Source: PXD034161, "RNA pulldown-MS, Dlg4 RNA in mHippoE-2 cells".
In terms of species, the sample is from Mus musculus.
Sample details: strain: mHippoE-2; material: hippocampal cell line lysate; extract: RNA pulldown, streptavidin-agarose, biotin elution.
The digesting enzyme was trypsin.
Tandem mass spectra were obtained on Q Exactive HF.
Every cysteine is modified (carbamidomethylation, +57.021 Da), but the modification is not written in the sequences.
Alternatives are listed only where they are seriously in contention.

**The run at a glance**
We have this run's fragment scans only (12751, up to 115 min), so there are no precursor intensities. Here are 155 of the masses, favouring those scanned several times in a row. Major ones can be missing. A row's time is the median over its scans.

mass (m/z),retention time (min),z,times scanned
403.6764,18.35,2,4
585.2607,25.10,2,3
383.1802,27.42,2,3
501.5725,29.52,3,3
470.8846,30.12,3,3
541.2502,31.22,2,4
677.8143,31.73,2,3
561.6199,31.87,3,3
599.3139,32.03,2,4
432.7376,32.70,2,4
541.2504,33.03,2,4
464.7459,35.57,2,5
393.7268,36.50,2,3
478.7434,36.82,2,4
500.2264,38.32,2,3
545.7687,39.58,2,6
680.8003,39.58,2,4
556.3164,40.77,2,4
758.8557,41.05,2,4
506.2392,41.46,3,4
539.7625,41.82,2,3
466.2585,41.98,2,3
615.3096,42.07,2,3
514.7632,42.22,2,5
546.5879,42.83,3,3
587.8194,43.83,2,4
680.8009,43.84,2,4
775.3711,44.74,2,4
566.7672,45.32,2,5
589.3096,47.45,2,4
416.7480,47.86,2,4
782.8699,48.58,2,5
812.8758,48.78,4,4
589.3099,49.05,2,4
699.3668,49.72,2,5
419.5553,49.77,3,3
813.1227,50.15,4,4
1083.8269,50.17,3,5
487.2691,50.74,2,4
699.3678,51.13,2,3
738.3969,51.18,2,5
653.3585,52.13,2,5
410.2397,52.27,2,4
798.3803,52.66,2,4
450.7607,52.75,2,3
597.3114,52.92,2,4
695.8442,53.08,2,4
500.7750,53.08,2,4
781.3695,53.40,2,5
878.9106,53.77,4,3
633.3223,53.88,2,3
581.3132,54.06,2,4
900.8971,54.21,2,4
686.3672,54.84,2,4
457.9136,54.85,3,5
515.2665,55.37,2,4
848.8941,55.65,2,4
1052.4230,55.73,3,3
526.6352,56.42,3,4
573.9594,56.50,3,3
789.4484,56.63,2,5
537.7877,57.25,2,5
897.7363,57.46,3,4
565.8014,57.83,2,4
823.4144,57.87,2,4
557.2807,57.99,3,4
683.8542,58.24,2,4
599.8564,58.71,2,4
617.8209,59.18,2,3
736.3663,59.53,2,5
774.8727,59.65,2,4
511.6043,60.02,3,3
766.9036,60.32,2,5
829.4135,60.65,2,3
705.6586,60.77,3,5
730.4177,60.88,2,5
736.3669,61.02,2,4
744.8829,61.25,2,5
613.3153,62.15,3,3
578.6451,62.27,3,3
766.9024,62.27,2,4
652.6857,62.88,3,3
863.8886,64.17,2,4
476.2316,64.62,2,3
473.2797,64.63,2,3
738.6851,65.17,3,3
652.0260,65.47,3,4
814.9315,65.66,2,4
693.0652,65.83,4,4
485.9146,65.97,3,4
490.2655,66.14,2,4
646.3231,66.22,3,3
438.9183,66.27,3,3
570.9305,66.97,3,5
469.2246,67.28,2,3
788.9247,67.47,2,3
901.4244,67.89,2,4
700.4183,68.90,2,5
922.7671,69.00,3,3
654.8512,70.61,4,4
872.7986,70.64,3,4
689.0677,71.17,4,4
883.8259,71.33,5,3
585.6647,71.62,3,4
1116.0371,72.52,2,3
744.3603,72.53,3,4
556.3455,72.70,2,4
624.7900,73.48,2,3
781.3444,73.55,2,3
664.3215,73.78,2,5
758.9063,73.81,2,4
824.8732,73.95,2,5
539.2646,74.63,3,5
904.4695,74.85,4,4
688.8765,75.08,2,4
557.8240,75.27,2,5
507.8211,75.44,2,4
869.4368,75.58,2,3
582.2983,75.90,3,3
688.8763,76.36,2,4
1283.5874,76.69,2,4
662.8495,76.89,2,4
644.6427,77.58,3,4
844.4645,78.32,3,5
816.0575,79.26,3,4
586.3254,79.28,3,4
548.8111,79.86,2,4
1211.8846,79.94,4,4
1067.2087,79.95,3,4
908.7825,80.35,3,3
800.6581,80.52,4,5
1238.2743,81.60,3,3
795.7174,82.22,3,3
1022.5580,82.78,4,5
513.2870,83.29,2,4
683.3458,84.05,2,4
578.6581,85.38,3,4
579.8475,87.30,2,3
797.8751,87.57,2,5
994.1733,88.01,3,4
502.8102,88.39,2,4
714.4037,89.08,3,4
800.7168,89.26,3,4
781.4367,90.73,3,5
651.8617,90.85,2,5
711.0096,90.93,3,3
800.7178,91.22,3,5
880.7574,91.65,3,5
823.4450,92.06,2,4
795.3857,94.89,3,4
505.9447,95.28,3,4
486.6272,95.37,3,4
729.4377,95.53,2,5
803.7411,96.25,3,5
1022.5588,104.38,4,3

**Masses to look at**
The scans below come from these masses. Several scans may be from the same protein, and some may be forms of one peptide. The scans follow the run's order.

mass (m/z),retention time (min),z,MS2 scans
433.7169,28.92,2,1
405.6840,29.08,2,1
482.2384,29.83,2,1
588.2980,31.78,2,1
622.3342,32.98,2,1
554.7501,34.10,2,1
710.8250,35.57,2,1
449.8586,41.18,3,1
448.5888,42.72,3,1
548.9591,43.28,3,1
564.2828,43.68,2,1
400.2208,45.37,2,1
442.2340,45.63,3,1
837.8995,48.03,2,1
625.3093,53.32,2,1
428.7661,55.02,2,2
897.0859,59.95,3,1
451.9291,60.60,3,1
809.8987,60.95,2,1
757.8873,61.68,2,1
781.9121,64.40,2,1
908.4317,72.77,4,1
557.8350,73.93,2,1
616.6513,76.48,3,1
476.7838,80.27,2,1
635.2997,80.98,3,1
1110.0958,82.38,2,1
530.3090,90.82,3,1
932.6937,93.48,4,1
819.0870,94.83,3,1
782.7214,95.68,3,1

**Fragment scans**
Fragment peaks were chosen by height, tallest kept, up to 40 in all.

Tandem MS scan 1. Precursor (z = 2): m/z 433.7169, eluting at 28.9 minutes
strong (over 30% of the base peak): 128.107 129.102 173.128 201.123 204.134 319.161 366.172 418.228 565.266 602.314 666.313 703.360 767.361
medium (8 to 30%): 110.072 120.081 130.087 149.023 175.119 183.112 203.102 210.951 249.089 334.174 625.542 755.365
Peak identities: y2 at 204.13, y3 at 319.16, y4 at 418.23, y5 at 565.27, y6 at 666.31, y7 at 767.36, b2 at 201.12, y1-H2O at 129.10, y1-NH3 at 130.09, y6-CH4SO at 602.31, y7-CH4SO at 703.36, b2-H2O at 183.11, a2 at 173.13, internal-TT at 203.10, internal-TM[+15.9949] at 249.09
Peptide matches:
  VTTM[+15.9949]VDGK, 99%

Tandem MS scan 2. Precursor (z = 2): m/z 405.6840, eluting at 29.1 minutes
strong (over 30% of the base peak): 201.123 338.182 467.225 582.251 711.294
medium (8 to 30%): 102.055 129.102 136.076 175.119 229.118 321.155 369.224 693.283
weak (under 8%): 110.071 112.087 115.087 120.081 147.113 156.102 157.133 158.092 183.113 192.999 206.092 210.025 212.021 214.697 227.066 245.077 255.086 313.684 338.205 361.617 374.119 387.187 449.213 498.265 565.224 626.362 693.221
Peak identities: no assignments
Peptide matches: unknown

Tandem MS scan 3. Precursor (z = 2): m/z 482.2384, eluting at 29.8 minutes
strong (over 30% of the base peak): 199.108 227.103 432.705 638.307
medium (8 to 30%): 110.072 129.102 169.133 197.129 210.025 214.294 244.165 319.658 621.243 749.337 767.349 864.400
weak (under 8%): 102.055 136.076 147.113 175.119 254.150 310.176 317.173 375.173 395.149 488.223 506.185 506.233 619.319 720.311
Peak identities: y1 at 147.11, y2 at 244.17, y5 at 638.31, y5²⁺ at 319.66, y6 at 767.35, y7 at 864.40, y7²⁺ at 432.71, b2 at 197.13, b6 at 720.31, y1-H2O at 129.10, y6-H2O at 749.34, y6-H2O²⁺ at 375.17, a2 at 169.13, internal-PE-CO at 199.11, internal-PE at 227.10, internal-PCH at 395.15, internal-PEPCH at 621.24, Imm-E at 102.06, Imm-H at 110.07
Peptide matches:
  VPEPCHPK, 99%

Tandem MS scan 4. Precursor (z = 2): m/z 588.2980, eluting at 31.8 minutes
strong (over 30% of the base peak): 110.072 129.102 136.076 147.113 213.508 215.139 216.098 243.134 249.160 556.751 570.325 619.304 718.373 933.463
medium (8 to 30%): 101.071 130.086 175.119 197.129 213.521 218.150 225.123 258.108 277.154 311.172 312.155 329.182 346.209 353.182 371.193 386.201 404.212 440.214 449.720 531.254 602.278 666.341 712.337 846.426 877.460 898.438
Peak identities: y1 at 147.11, y3 at 404.21, y5 at 619.30, y6 at 718.37, y7 at 846.43, y8 at 933.46, b2 at 243.13, y1-H2O at 129.10, y1-NH3 at 130.09, y3-H2O at 386.20, y5-NH3 at 602.28, b2-H2O at 225.12, b3-H2O at 312.16, b4-H2O at 440.21, a2 at 215.14, internal-SQ at 216.10, internal-QE at 258.11, internal-LSQ-H2O at 311.17, internal-LSQ at 329.18, Imm-Q at 101.07
Peptide matches:
  ELSQVSQEQK, 99%

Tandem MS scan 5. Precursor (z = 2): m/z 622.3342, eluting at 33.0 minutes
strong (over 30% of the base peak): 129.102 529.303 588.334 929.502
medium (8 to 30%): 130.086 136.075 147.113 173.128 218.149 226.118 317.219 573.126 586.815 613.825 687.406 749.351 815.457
Peak identities: y1 at 147.11, y2 at 218.15, y3 at 317.22, y6 at 588.33, y7 at 687.41, y8 at 815.46, y9 at 929.50, y10²⁺ at 529.30, y11²⁺ at 586.82, y1-H2O at 129.10, y1-NH3 at 130.09, prec-NH3²⁺ at 613.83
Peptide matches:
  ADKNQVAAEVAK, 99%

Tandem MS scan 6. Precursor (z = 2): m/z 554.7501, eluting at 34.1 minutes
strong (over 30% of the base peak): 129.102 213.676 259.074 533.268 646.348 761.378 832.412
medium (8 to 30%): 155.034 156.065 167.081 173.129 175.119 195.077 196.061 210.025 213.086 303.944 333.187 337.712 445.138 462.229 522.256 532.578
Peak identities: y1 at 175.12, y3 at 333.19, y4 at 462.23, y5 at 533.27, y6 at 646.35, y7 at 761.38, y8 at 832.41, b2-CH4SO at 213.09, b2-H2O at 259.07, b4-H2O at 445.14
Peptide matches:
  EM[+15.9949]ADIAEASR, 99%

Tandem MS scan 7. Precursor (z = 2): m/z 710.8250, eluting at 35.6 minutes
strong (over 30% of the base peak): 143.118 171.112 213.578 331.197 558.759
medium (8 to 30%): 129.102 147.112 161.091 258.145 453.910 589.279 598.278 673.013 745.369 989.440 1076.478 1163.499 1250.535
Peak identities: no assignments
Peptide matches: no confident match

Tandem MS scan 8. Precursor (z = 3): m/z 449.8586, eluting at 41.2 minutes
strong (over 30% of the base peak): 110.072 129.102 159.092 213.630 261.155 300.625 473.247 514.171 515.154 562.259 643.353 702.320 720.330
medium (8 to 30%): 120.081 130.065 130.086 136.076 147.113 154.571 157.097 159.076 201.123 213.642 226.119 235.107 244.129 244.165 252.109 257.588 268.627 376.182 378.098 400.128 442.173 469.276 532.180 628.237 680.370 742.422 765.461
Peak identities: no assignments
Peptide matches: no confident match

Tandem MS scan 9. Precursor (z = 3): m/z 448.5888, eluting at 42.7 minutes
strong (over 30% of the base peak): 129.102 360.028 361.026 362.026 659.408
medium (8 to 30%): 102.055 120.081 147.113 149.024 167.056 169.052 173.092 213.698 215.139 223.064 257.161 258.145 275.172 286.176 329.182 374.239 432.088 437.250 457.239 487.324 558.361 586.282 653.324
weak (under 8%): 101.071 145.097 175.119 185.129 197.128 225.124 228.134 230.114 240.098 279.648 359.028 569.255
Peak identities: y1 at 147.11, y2 at 275.17, y3 at 374.24, y4 at 487.32, y5 at 558.36, y6 at 659.41, b3 at 329.18, b4 at 457.24, b5 at 586.28, y1-H2O at 129.10, y2-H2O at 257.16, y2-NH3 at 258.15, b5-NH3 at 569.26, internal-TAL at 286.18, Imm-Q at 101.07, Imm-E at 102.06
Peptide matches:
  AKEQEVTALVQK, 99%

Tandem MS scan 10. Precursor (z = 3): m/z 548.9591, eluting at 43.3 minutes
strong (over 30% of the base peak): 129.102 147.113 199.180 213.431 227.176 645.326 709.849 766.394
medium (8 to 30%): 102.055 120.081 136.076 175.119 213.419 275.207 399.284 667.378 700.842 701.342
Peak identities: y1 at 147.11, y2 at 275.21, y5 at 667.38, y11²⁺ at 645.33, y12²⁺ at 709.85, y13²⁺ at 766.39, b2 at 227.18, y1-H2O at 129.10, y12-H2O²⁺ at 700.84, y12-NH3²⁺ at 701.34, a2 at 199.18, Imm-E at 102.06, Imm-Y at 136.08
Peptide matches:
  LLEGEDAHLTQYKK, 90%

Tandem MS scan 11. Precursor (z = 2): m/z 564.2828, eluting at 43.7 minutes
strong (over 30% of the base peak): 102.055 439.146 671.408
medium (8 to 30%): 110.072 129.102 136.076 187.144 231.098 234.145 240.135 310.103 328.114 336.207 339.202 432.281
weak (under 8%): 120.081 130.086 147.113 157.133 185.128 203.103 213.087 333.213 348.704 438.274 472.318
Peak identities: y1 at 147.11, y2 at 234.15, y3 at 333.21, y4 at 432.28, y7 at 671.41, y7²⁺ at 336.21, b3 at 328.11, y1-H2O at 129.10, y1-NH3 at 130.09, b3-H2O at 310.10, b4-H2O at 439.15, internal-TE-CO at 203.10, internal-TE-H2O at 213.09, internal-TE at 231.10, internal-PAA at 240.14, internal-PAAV at 339.20, internal-PAAVV at 438.27, Imm-E at 102.06
Peptide matches:
  [-17.0265]-QDTEPAAVVSK, 99%

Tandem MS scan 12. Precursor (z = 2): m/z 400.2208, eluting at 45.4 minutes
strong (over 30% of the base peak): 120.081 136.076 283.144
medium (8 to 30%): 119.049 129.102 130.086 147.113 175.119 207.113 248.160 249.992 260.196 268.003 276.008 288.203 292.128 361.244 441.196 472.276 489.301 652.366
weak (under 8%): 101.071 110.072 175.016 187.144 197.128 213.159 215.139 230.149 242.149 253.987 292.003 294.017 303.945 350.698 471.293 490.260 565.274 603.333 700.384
Peak identities: no assignments
Peptide matches: not identified

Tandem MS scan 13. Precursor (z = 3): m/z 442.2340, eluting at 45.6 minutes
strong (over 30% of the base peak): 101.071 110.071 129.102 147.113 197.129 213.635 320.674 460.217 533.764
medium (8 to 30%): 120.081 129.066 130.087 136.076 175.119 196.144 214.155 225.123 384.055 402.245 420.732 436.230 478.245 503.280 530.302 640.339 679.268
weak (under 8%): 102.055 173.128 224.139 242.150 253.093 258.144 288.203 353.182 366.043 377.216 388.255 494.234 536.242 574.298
Peak identities: y1 at 147.11, y3 at 388.26, y4 at 503.28, y5 at 640.34, y5²⁺ at 320.67, y6²⁺ at 377.22, y7²⁺ at 420.73, y8²⁺ at 478.25, b2 at 242.15, y1-H2O at 129.10, y1-NH3 at 130.09, y2-NH3 at 258.14, y9-NH3²⁺ at 533.76, b2-H2O at 224.14, b2-NH3 at 225.12, b3-NH3 at 353.18, b8-H2O²⁺ at 460.22, a1 at 101.07, a2 at 214.16, prec-H2O³⁺ at 436.23, internal-HD at 253.09, internal-HDLQ at 494.23, Imm-H at 110.07
Peptide matches:
  QLQDSLHDLQK, 99%

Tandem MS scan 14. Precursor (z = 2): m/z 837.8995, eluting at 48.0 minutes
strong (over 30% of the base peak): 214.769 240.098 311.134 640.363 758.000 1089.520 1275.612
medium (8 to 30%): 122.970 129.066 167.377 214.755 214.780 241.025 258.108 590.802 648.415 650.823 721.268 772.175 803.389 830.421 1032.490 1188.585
Peak identities: y7 at 803.39, y9 at 1032.49, y10 at 1089.52, y11 at 1188.59, y12 at 1275.61, b2 at 258.11, b2-H2O at 240.10, b3-H2O at 311.13
Peptide matches:
  EQAASVGTQVEEAAER, 90%

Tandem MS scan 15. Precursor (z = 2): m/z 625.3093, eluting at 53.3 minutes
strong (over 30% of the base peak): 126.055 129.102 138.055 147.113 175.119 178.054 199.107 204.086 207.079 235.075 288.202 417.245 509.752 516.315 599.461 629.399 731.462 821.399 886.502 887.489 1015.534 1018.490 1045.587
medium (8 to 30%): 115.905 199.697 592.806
Peak identities: y1 at 175.12, y2 at 288.20, y3 at 417.25, y4 at 516.32, y5 at 629.40, y7 at 886.50, y8 at 1015.53, b2 at 235.08, a2 at 207.08
Peptide matches:
  M[+15.9949]SEEQLVELR, 99%

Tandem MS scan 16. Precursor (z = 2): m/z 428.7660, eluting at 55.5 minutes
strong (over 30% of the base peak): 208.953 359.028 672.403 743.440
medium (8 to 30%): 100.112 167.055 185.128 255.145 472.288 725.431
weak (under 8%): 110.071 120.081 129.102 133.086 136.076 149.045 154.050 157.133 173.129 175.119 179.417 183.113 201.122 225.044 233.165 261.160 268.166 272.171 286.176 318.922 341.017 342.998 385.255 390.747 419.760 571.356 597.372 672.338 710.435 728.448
Peak identities: no assignments
Peptide matches: no reliable match

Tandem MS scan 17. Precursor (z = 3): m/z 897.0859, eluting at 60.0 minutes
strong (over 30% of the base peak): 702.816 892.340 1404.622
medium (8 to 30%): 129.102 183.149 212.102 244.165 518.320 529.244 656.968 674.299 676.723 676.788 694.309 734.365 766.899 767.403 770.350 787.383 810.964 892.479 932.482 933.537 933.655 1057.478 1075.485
Peak identities: y2 at 244.17, y7 at 734.37, y13 at 1404.62, y13²⁺ at 702.82, b6 at 674.30, b7 at 787.38, b10 at 1075.49, y1-H2O at 129.10, b7-NH3 at 770.35, b10-H2O at 1057.48, internal-NP at 212.10
Peptide matches:
  TSEENLLSSNPIPNTDQDSSTTNPK, 90%

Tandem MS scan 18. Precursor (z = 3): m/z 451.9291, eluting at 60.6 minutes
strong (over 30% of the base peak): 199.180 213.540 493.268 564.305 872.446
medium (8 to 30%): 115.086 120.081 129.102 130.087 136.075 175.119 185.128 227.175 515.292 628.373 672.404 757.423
Peak identities: y4 at 515.29, y5 at 628.37, y6 at 757.42, y7 at 872.45, y8²⁺ at 493.27, y10²⁺ at 564.31, b2 at 227.18, y1-H2O at 129.10, y1-NH3 at 130.09, a2 at 199.18, internal-LA at 185.13
Peptide matches:
  LLAAIDEIDRPK, 99%

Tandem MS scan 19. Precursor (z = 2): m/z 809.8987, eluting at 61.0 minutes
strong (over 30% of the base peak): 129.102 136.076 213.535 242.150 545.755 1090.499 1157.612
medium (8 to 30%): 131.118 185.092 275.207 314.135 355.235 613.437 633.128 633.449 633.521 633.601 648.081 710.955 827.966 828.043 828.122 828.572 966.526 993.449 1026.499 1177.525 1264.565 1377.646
Peak identities: y8 at 993.45, y9 at 1090.50, y9²⁺ at 545.76, y10 at 1177.53, y11 at 1264.57, y12 at 1377.65, b2 at 242.15, b3 at 355.24, y9-CH4SO at 1026.50
Peptide matches:
  LQISSPPFDQPM[+15.9949]SR, 90%

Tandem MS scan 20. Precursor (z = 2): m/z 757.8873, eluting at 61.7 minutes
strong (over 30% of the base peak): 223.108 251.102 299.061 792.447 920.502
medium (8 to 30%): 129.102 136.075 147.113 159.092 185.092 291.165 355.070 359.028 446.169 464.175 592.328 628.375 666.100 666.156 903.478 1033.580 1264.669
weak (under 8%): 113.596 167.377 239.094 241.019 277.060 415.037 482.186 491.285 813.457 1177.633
Peak identities: y1 at 147.11, y3 at 291.17, y5 at 491.29, y6 at 592.33, y8 at 792.45, y9 at 920.50, y10 at 1033.58, y12 at 1177.63, y13 at 1264.67, b2 at 251.10, b5 at 482.19, y1-H2O at 129.10, y9-NH3 at 903.48, b5-H2O at 464.18, a2 at 223.11, Imm-Y at 136.08
Peptide matches:
  SYSGSIQSLTSIGSK, 99%

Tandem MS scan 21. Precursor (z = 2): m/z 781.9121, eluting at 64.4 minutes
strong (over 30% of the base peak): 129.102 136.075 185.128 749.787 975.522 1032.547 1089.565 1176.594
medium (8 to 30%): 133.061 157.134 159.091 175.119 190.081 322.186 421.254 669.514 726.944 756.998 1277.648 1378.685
Peak identities: y1 at 175.12, y2 at 322.19, y3 at 421.25, y8 at 975.52, y9 at 1032.55, y10 at 1089.57, y11 at 1176.59, y12 at 1277.65, y13 at 1378.69, b2 at 185.13, a2 at 157.13
Peptide matches:
  ALTTSGGPENTLVFR, 99%

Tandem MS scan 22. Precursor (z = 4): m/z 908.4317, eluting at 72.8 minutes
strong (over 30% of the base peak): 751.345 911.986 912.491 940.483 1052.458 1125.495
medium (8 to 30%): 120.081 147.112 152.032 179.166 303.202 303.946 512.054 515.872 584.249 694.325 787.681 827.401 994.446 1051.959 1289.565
Peak identities: y1 at 147.11, y3 at 303.20, y19²⁺ at 994.45, y20²⁺ at 1051.96, y21²⁺ at 1125.50, y24²⁺ at 1289.57, b8 at 827.40, b9 at 940.48, a9 at 912.49, Imm-F at 120.08
Peptide matches:
  KGWSGPDVIIEAQFDDSDSEDRHGNTSGLVDGVK, 60%

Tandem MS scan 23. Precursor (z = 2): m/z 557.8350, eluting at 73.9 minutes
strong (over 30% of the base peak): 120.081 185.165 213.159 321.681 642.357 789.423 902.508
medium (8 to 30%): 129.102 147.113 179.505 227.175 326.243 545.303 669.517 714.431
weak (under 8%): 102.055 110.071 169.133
Peak identities: y5 at 545.30, y6 at 642.36, y6²⁺ at 321.68, y7 at 789.42, y8 at 902.51, b2 at 213.16, b3 at 326.24, a2 at 185.17, internal-LL at 227.18, Imm-F at 120.08
Peptide matches:
  VLLFPPVSSR, 90%

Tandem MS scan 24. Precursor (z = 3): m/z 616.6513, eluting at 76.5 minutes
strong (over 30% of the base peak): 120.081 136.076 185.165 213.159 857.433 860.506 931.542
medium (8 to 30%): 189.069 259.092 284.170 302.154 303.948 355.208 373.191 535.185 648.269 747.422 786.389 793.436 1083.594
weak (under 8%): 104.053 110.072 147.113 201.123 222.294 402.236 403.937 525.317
Peak identities: y1 at 147.11, y2 at 284.17, y3 at 355.21, y5 at 525.32, y7 at 786.39, y8 at 857.43, y10 at 1083.59, b2 at 213.16, a2 at 185.17, internal-EE at 259.09, Imm-M at 104.05, Imm-H at 110.07, Imm-F at 120.08
Peptide matches:
  LVEEFM[+15.9949]LLANM[+15.9949]AVAHK, 99%

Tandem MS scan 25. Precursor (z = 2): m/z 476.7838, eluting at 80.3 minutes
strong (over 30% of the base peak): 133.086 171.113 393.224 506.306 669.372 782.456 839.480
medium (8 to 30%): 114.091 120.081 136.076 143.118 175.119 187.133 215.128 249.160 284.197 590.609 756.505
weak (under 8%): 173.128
Peak identities: y1 at 175.12, y3 at 393.22, y4 at 506.31, y5 at 669.37, y6 at 782.46, y7 at 839.48, b2 at 171.11, b3 at 284.20, a2 at 143.12, Imm-F at 120.08, Imm-Y at 136.08
Peptide matches:
  LGLYIFAR, 99%

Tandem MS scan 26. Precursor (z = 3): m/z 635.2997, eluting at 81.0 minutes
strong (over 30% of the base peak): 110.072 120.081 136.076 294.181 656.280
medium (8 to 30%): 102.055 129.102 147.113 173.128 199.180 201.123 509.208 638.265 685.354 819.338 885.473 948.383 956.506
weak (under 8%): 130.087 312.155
Peak identities: y1 at 147.11, y2 at 294.18, y5 at 685.35, y7 at 885.47, y8 at 956.51, b4 at 509.21, b5 at 656.28, b6 at 819.34, b7 at 948.38, y1-H2O at 129.10, y1-NH3 at 130.09, b5-H2O at 638.27, a1 at 102.06, internal-SL-CO at 173.13, internal-SL at 201.12, Imm-H at 110.07, Imm-F at 120.08, Imm-Y at 136.08
Peptide matches:
  EHQNFYEASLEYVFK, 99%

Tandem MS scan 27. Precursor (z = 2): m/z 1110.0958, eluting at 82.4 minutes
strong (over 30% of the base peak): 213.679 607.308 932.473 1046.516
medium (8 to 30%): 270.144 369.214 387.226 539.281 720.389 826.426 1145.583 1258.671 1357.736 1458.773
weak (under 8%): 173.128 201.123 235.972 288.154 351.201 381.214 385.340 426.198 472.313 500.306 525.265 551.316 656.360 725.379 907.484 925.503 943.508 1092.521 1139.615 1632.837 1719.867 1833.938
Peak identities: y3 at 381.21, y5 at 607.31, y6 at 720.39, y8 at 932.47, y9 at 1046.52, y10 at 1145.58, y11 at 1258.67, y12 at 1357.74, y13 at 1458.77, y15 at 1632.84, y16 at 1719.87, b2 at 201.12, b3 at 288.15, b4 at 387.23, b5 at 500.31, b3-H2O at 270.14, b4-H2O at 369.21, b7-H2O at 656.36, b10-H2O at 943.51, a2 at 173.13, a5 at 472.31, internal-VNPD at 426.20
Peptide matches:
  SLSVLSSSTVIVNPDIPEAYK, 99%

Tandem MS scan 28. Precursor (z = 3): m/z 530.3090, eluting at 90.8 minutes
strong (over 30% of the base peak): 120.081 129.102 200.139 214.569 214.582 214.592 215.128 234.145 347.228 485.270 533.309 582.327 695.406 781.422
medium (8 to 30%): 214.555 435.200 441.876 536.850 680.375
Peak identities: y2 at 234.15, y3 at 347.23, y4 at 533.31, y5 at 680.38, y6 at 781.42, b4 at 485.27, b5 at 582.33, b6 at 695.41, y1-H2O at 129.10, a2 at 200.14, internal-TFW at 435.20, Imm-F at 120.08
Peptide matches:
  NLKEPLLTFWLSK, 99%

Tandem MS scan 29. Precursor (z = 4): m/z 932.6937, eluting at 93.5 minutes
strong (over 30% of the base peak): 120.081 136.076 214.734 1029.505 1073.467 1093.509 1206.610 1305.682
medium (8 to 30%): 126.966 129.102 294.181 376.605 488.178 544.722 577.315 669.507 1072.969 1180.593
Peak identities: y2 at 294.18, y4 at 577.32, y9 at 1093.51, b11 at 1206.61, b12 at 1305.68, y1-H2O at 129.10, Imm-F at 120.08, Imm-Y at 136.08
Peptide matches:
  KIGYNPDTVAFVPISGWNGDNM[+15.9949]LEPSANM[+15.9949]PWFK, 60%

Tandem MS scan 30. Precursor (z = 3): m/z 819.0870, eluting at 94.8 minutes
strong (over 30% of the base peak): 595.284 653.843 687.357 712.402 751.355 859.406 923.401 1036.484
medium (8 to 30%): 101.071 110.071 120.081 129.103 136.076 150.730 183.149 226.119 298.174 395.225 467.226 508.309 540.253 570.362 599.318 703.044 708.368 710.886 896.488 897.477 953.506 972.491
Peak identities: y6 at 751.36, y8 at 923.40, y9 at 1036.48, b3 at 298.17, b4 at 395.23, b5 at 508.31, b7 at 712.40, b9 at 896.49, b10 at 953.51, y6-CH4SO at 687.36, y8-CH4SO at 859.41, y9-CH4SO at 972.49, a2 at 183.15, internal-PQ at 226.12, internal-PSGPQ at 467.23, internal-PSGPQQ at 595.28, internal-PSPIGF at 599.32, Imm-Q at 101.07, Imm-F at 120.08
Peptide matches:
  IPSPIGFPSGPQQLLGDPFQGM[+15.9949]R, 90%

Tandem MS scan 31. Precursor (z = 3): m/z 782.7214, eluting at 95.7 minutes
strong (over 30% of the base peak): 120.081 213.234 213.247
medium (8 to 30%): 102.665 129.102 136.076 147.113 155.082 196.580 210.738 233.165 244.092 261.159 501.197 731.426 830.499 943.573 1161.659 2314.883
Peak identities: y1 at 147.11, y6 at 731.43, y7 at 830.50, y8 at 943.57, y10 at 1161.66, b6 at 501.20, y1-H2O at 129.10, internal-AGD at 244.09
Peptide matches:
  EAGAGDAEADQGIAM[+15.9949]LVTQELLK, 90%

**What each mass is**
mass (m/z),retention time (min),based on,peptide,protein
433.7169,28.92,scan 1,VTTM[+15.9949]VDGK,Trim56
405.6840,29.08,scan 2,not assigned,-
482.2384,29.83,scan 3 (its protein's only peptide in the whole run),VPEPCHPK,Sprr1b (rests on one peptide)
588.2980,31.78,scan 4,ELSQVSQEQK,Cgnl1
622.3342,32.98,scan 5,ADKNQVAAEVAK,Mars1
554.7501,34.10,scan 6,EM[+15.9949]ADIAEASR,Cgnl1
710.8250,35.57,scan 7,not assigned,-
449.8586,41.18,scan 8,not assigned,-
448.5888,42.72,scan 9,AKEQEVTALVQK,Rai14
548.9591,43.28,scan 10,LLEGEDAHLTQYKK,"KRT17 of Homo sapiens (or a close relative), a contaminant"
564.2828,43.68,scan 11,[-17.0265]-QDTEPAAVVSK,Rnaseh1
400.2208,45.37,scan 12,not assigned,-
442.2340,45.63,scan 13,QLQDSLHDLQK,Rai14
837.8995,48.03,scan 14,EQAASVGTQVEEAAER,Trim56
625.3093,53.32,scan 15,M[+15.9949]SEEQLVELR,Spats2
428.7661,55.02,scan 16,not assigned,-
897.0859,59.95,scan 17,TSEENLLSSNPIPNTDQDSSTTNPK,Eif4enif1
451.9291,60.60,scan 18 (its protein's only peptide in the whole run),LLAAIDEIDRPK,Vps50 (rests on one peptide)
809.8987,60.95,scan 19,LQISSPPFDQPM[+15.9949]SR,Cdk17
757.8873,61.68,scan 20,SYSGSIQSLTSIGSK,Arhgap42
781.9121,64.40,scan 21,ALTTSGGPENTLVFR,Kank2
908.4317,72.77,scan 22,KGWSGPDVIIEAQFDDSDSEDRHGNTSGLVDGVK (uncertain),"Dis3l2, if the peptide is right"
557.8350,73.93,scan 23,VLLFPPVSSR,R3hcc1
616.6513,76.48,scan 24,LVEEFM[+15.9949]LLANM[+15.9949]AVAHK,Dis3l2
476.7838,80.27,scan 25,LGLYIFAR,Aqr
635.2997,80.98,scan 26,EHQNFYEASLEYVFK,Arhgap42
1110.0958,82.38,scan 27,SLSVLSSSTVIVNPDIPEAYK,Rpa1
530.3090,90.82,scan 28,NLKEPLLTFWLSK,Racgap1
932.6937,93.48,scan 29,KIGYNPDTVAFVPISGWNGDNM[+15.9949]LEPSANM[+15.9949]PWFK (uncertain),"Eef1a1, if the peptide is right"
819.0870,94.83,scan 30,IPSPIGFPSGPQQLLGDPFQGM[+15.9949]R,Eif4enif1
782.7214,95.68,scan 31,EAGAGDAEADQGIAM[+15.9949]LVTQELLK,R3hcc1

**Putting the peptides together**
- Scans 1 and 14: 2 peptides of E3 ubiquitin-protein ligase TRIM56 (Trim56, Q80VI1). These scans cover residues 246-261 and 706-713 of its 734 residues.
- Scans 4 and 6: 2 peptides of Cingulin-like protein 1 (Cgnl1, Q6AW69). These scans cover residues 903-912 and 952-961 of its 1297 residues.
- Scans 9 and 13: 2 peptides of Ankycorbin (Rai14, Q9EP71). These scans cover residues 434-444 and 843-854 of its 979 residues.
- Scans 17 and 30: 2 peptides of Eukaryotic translation initiation factor 4E transporter (Eif4enif1, Q9EST3). These scans cover residues 584-606 and 732-756 of its 983 residues.
- Scans 20 and 26: 2 peptides of Rho GTPase-activating protein 42 (Arhgap42, B2RQE8). These scans cover residues 136-150 and 716-730 of its 841 residues.
- Scans 23 and 31: 2 peptides of R3H and coiled-coil domain-containing protein 1 (R3hcc1, Q8BSI6). These scans cover residues 38-47 and 173-195 of its 488 residues.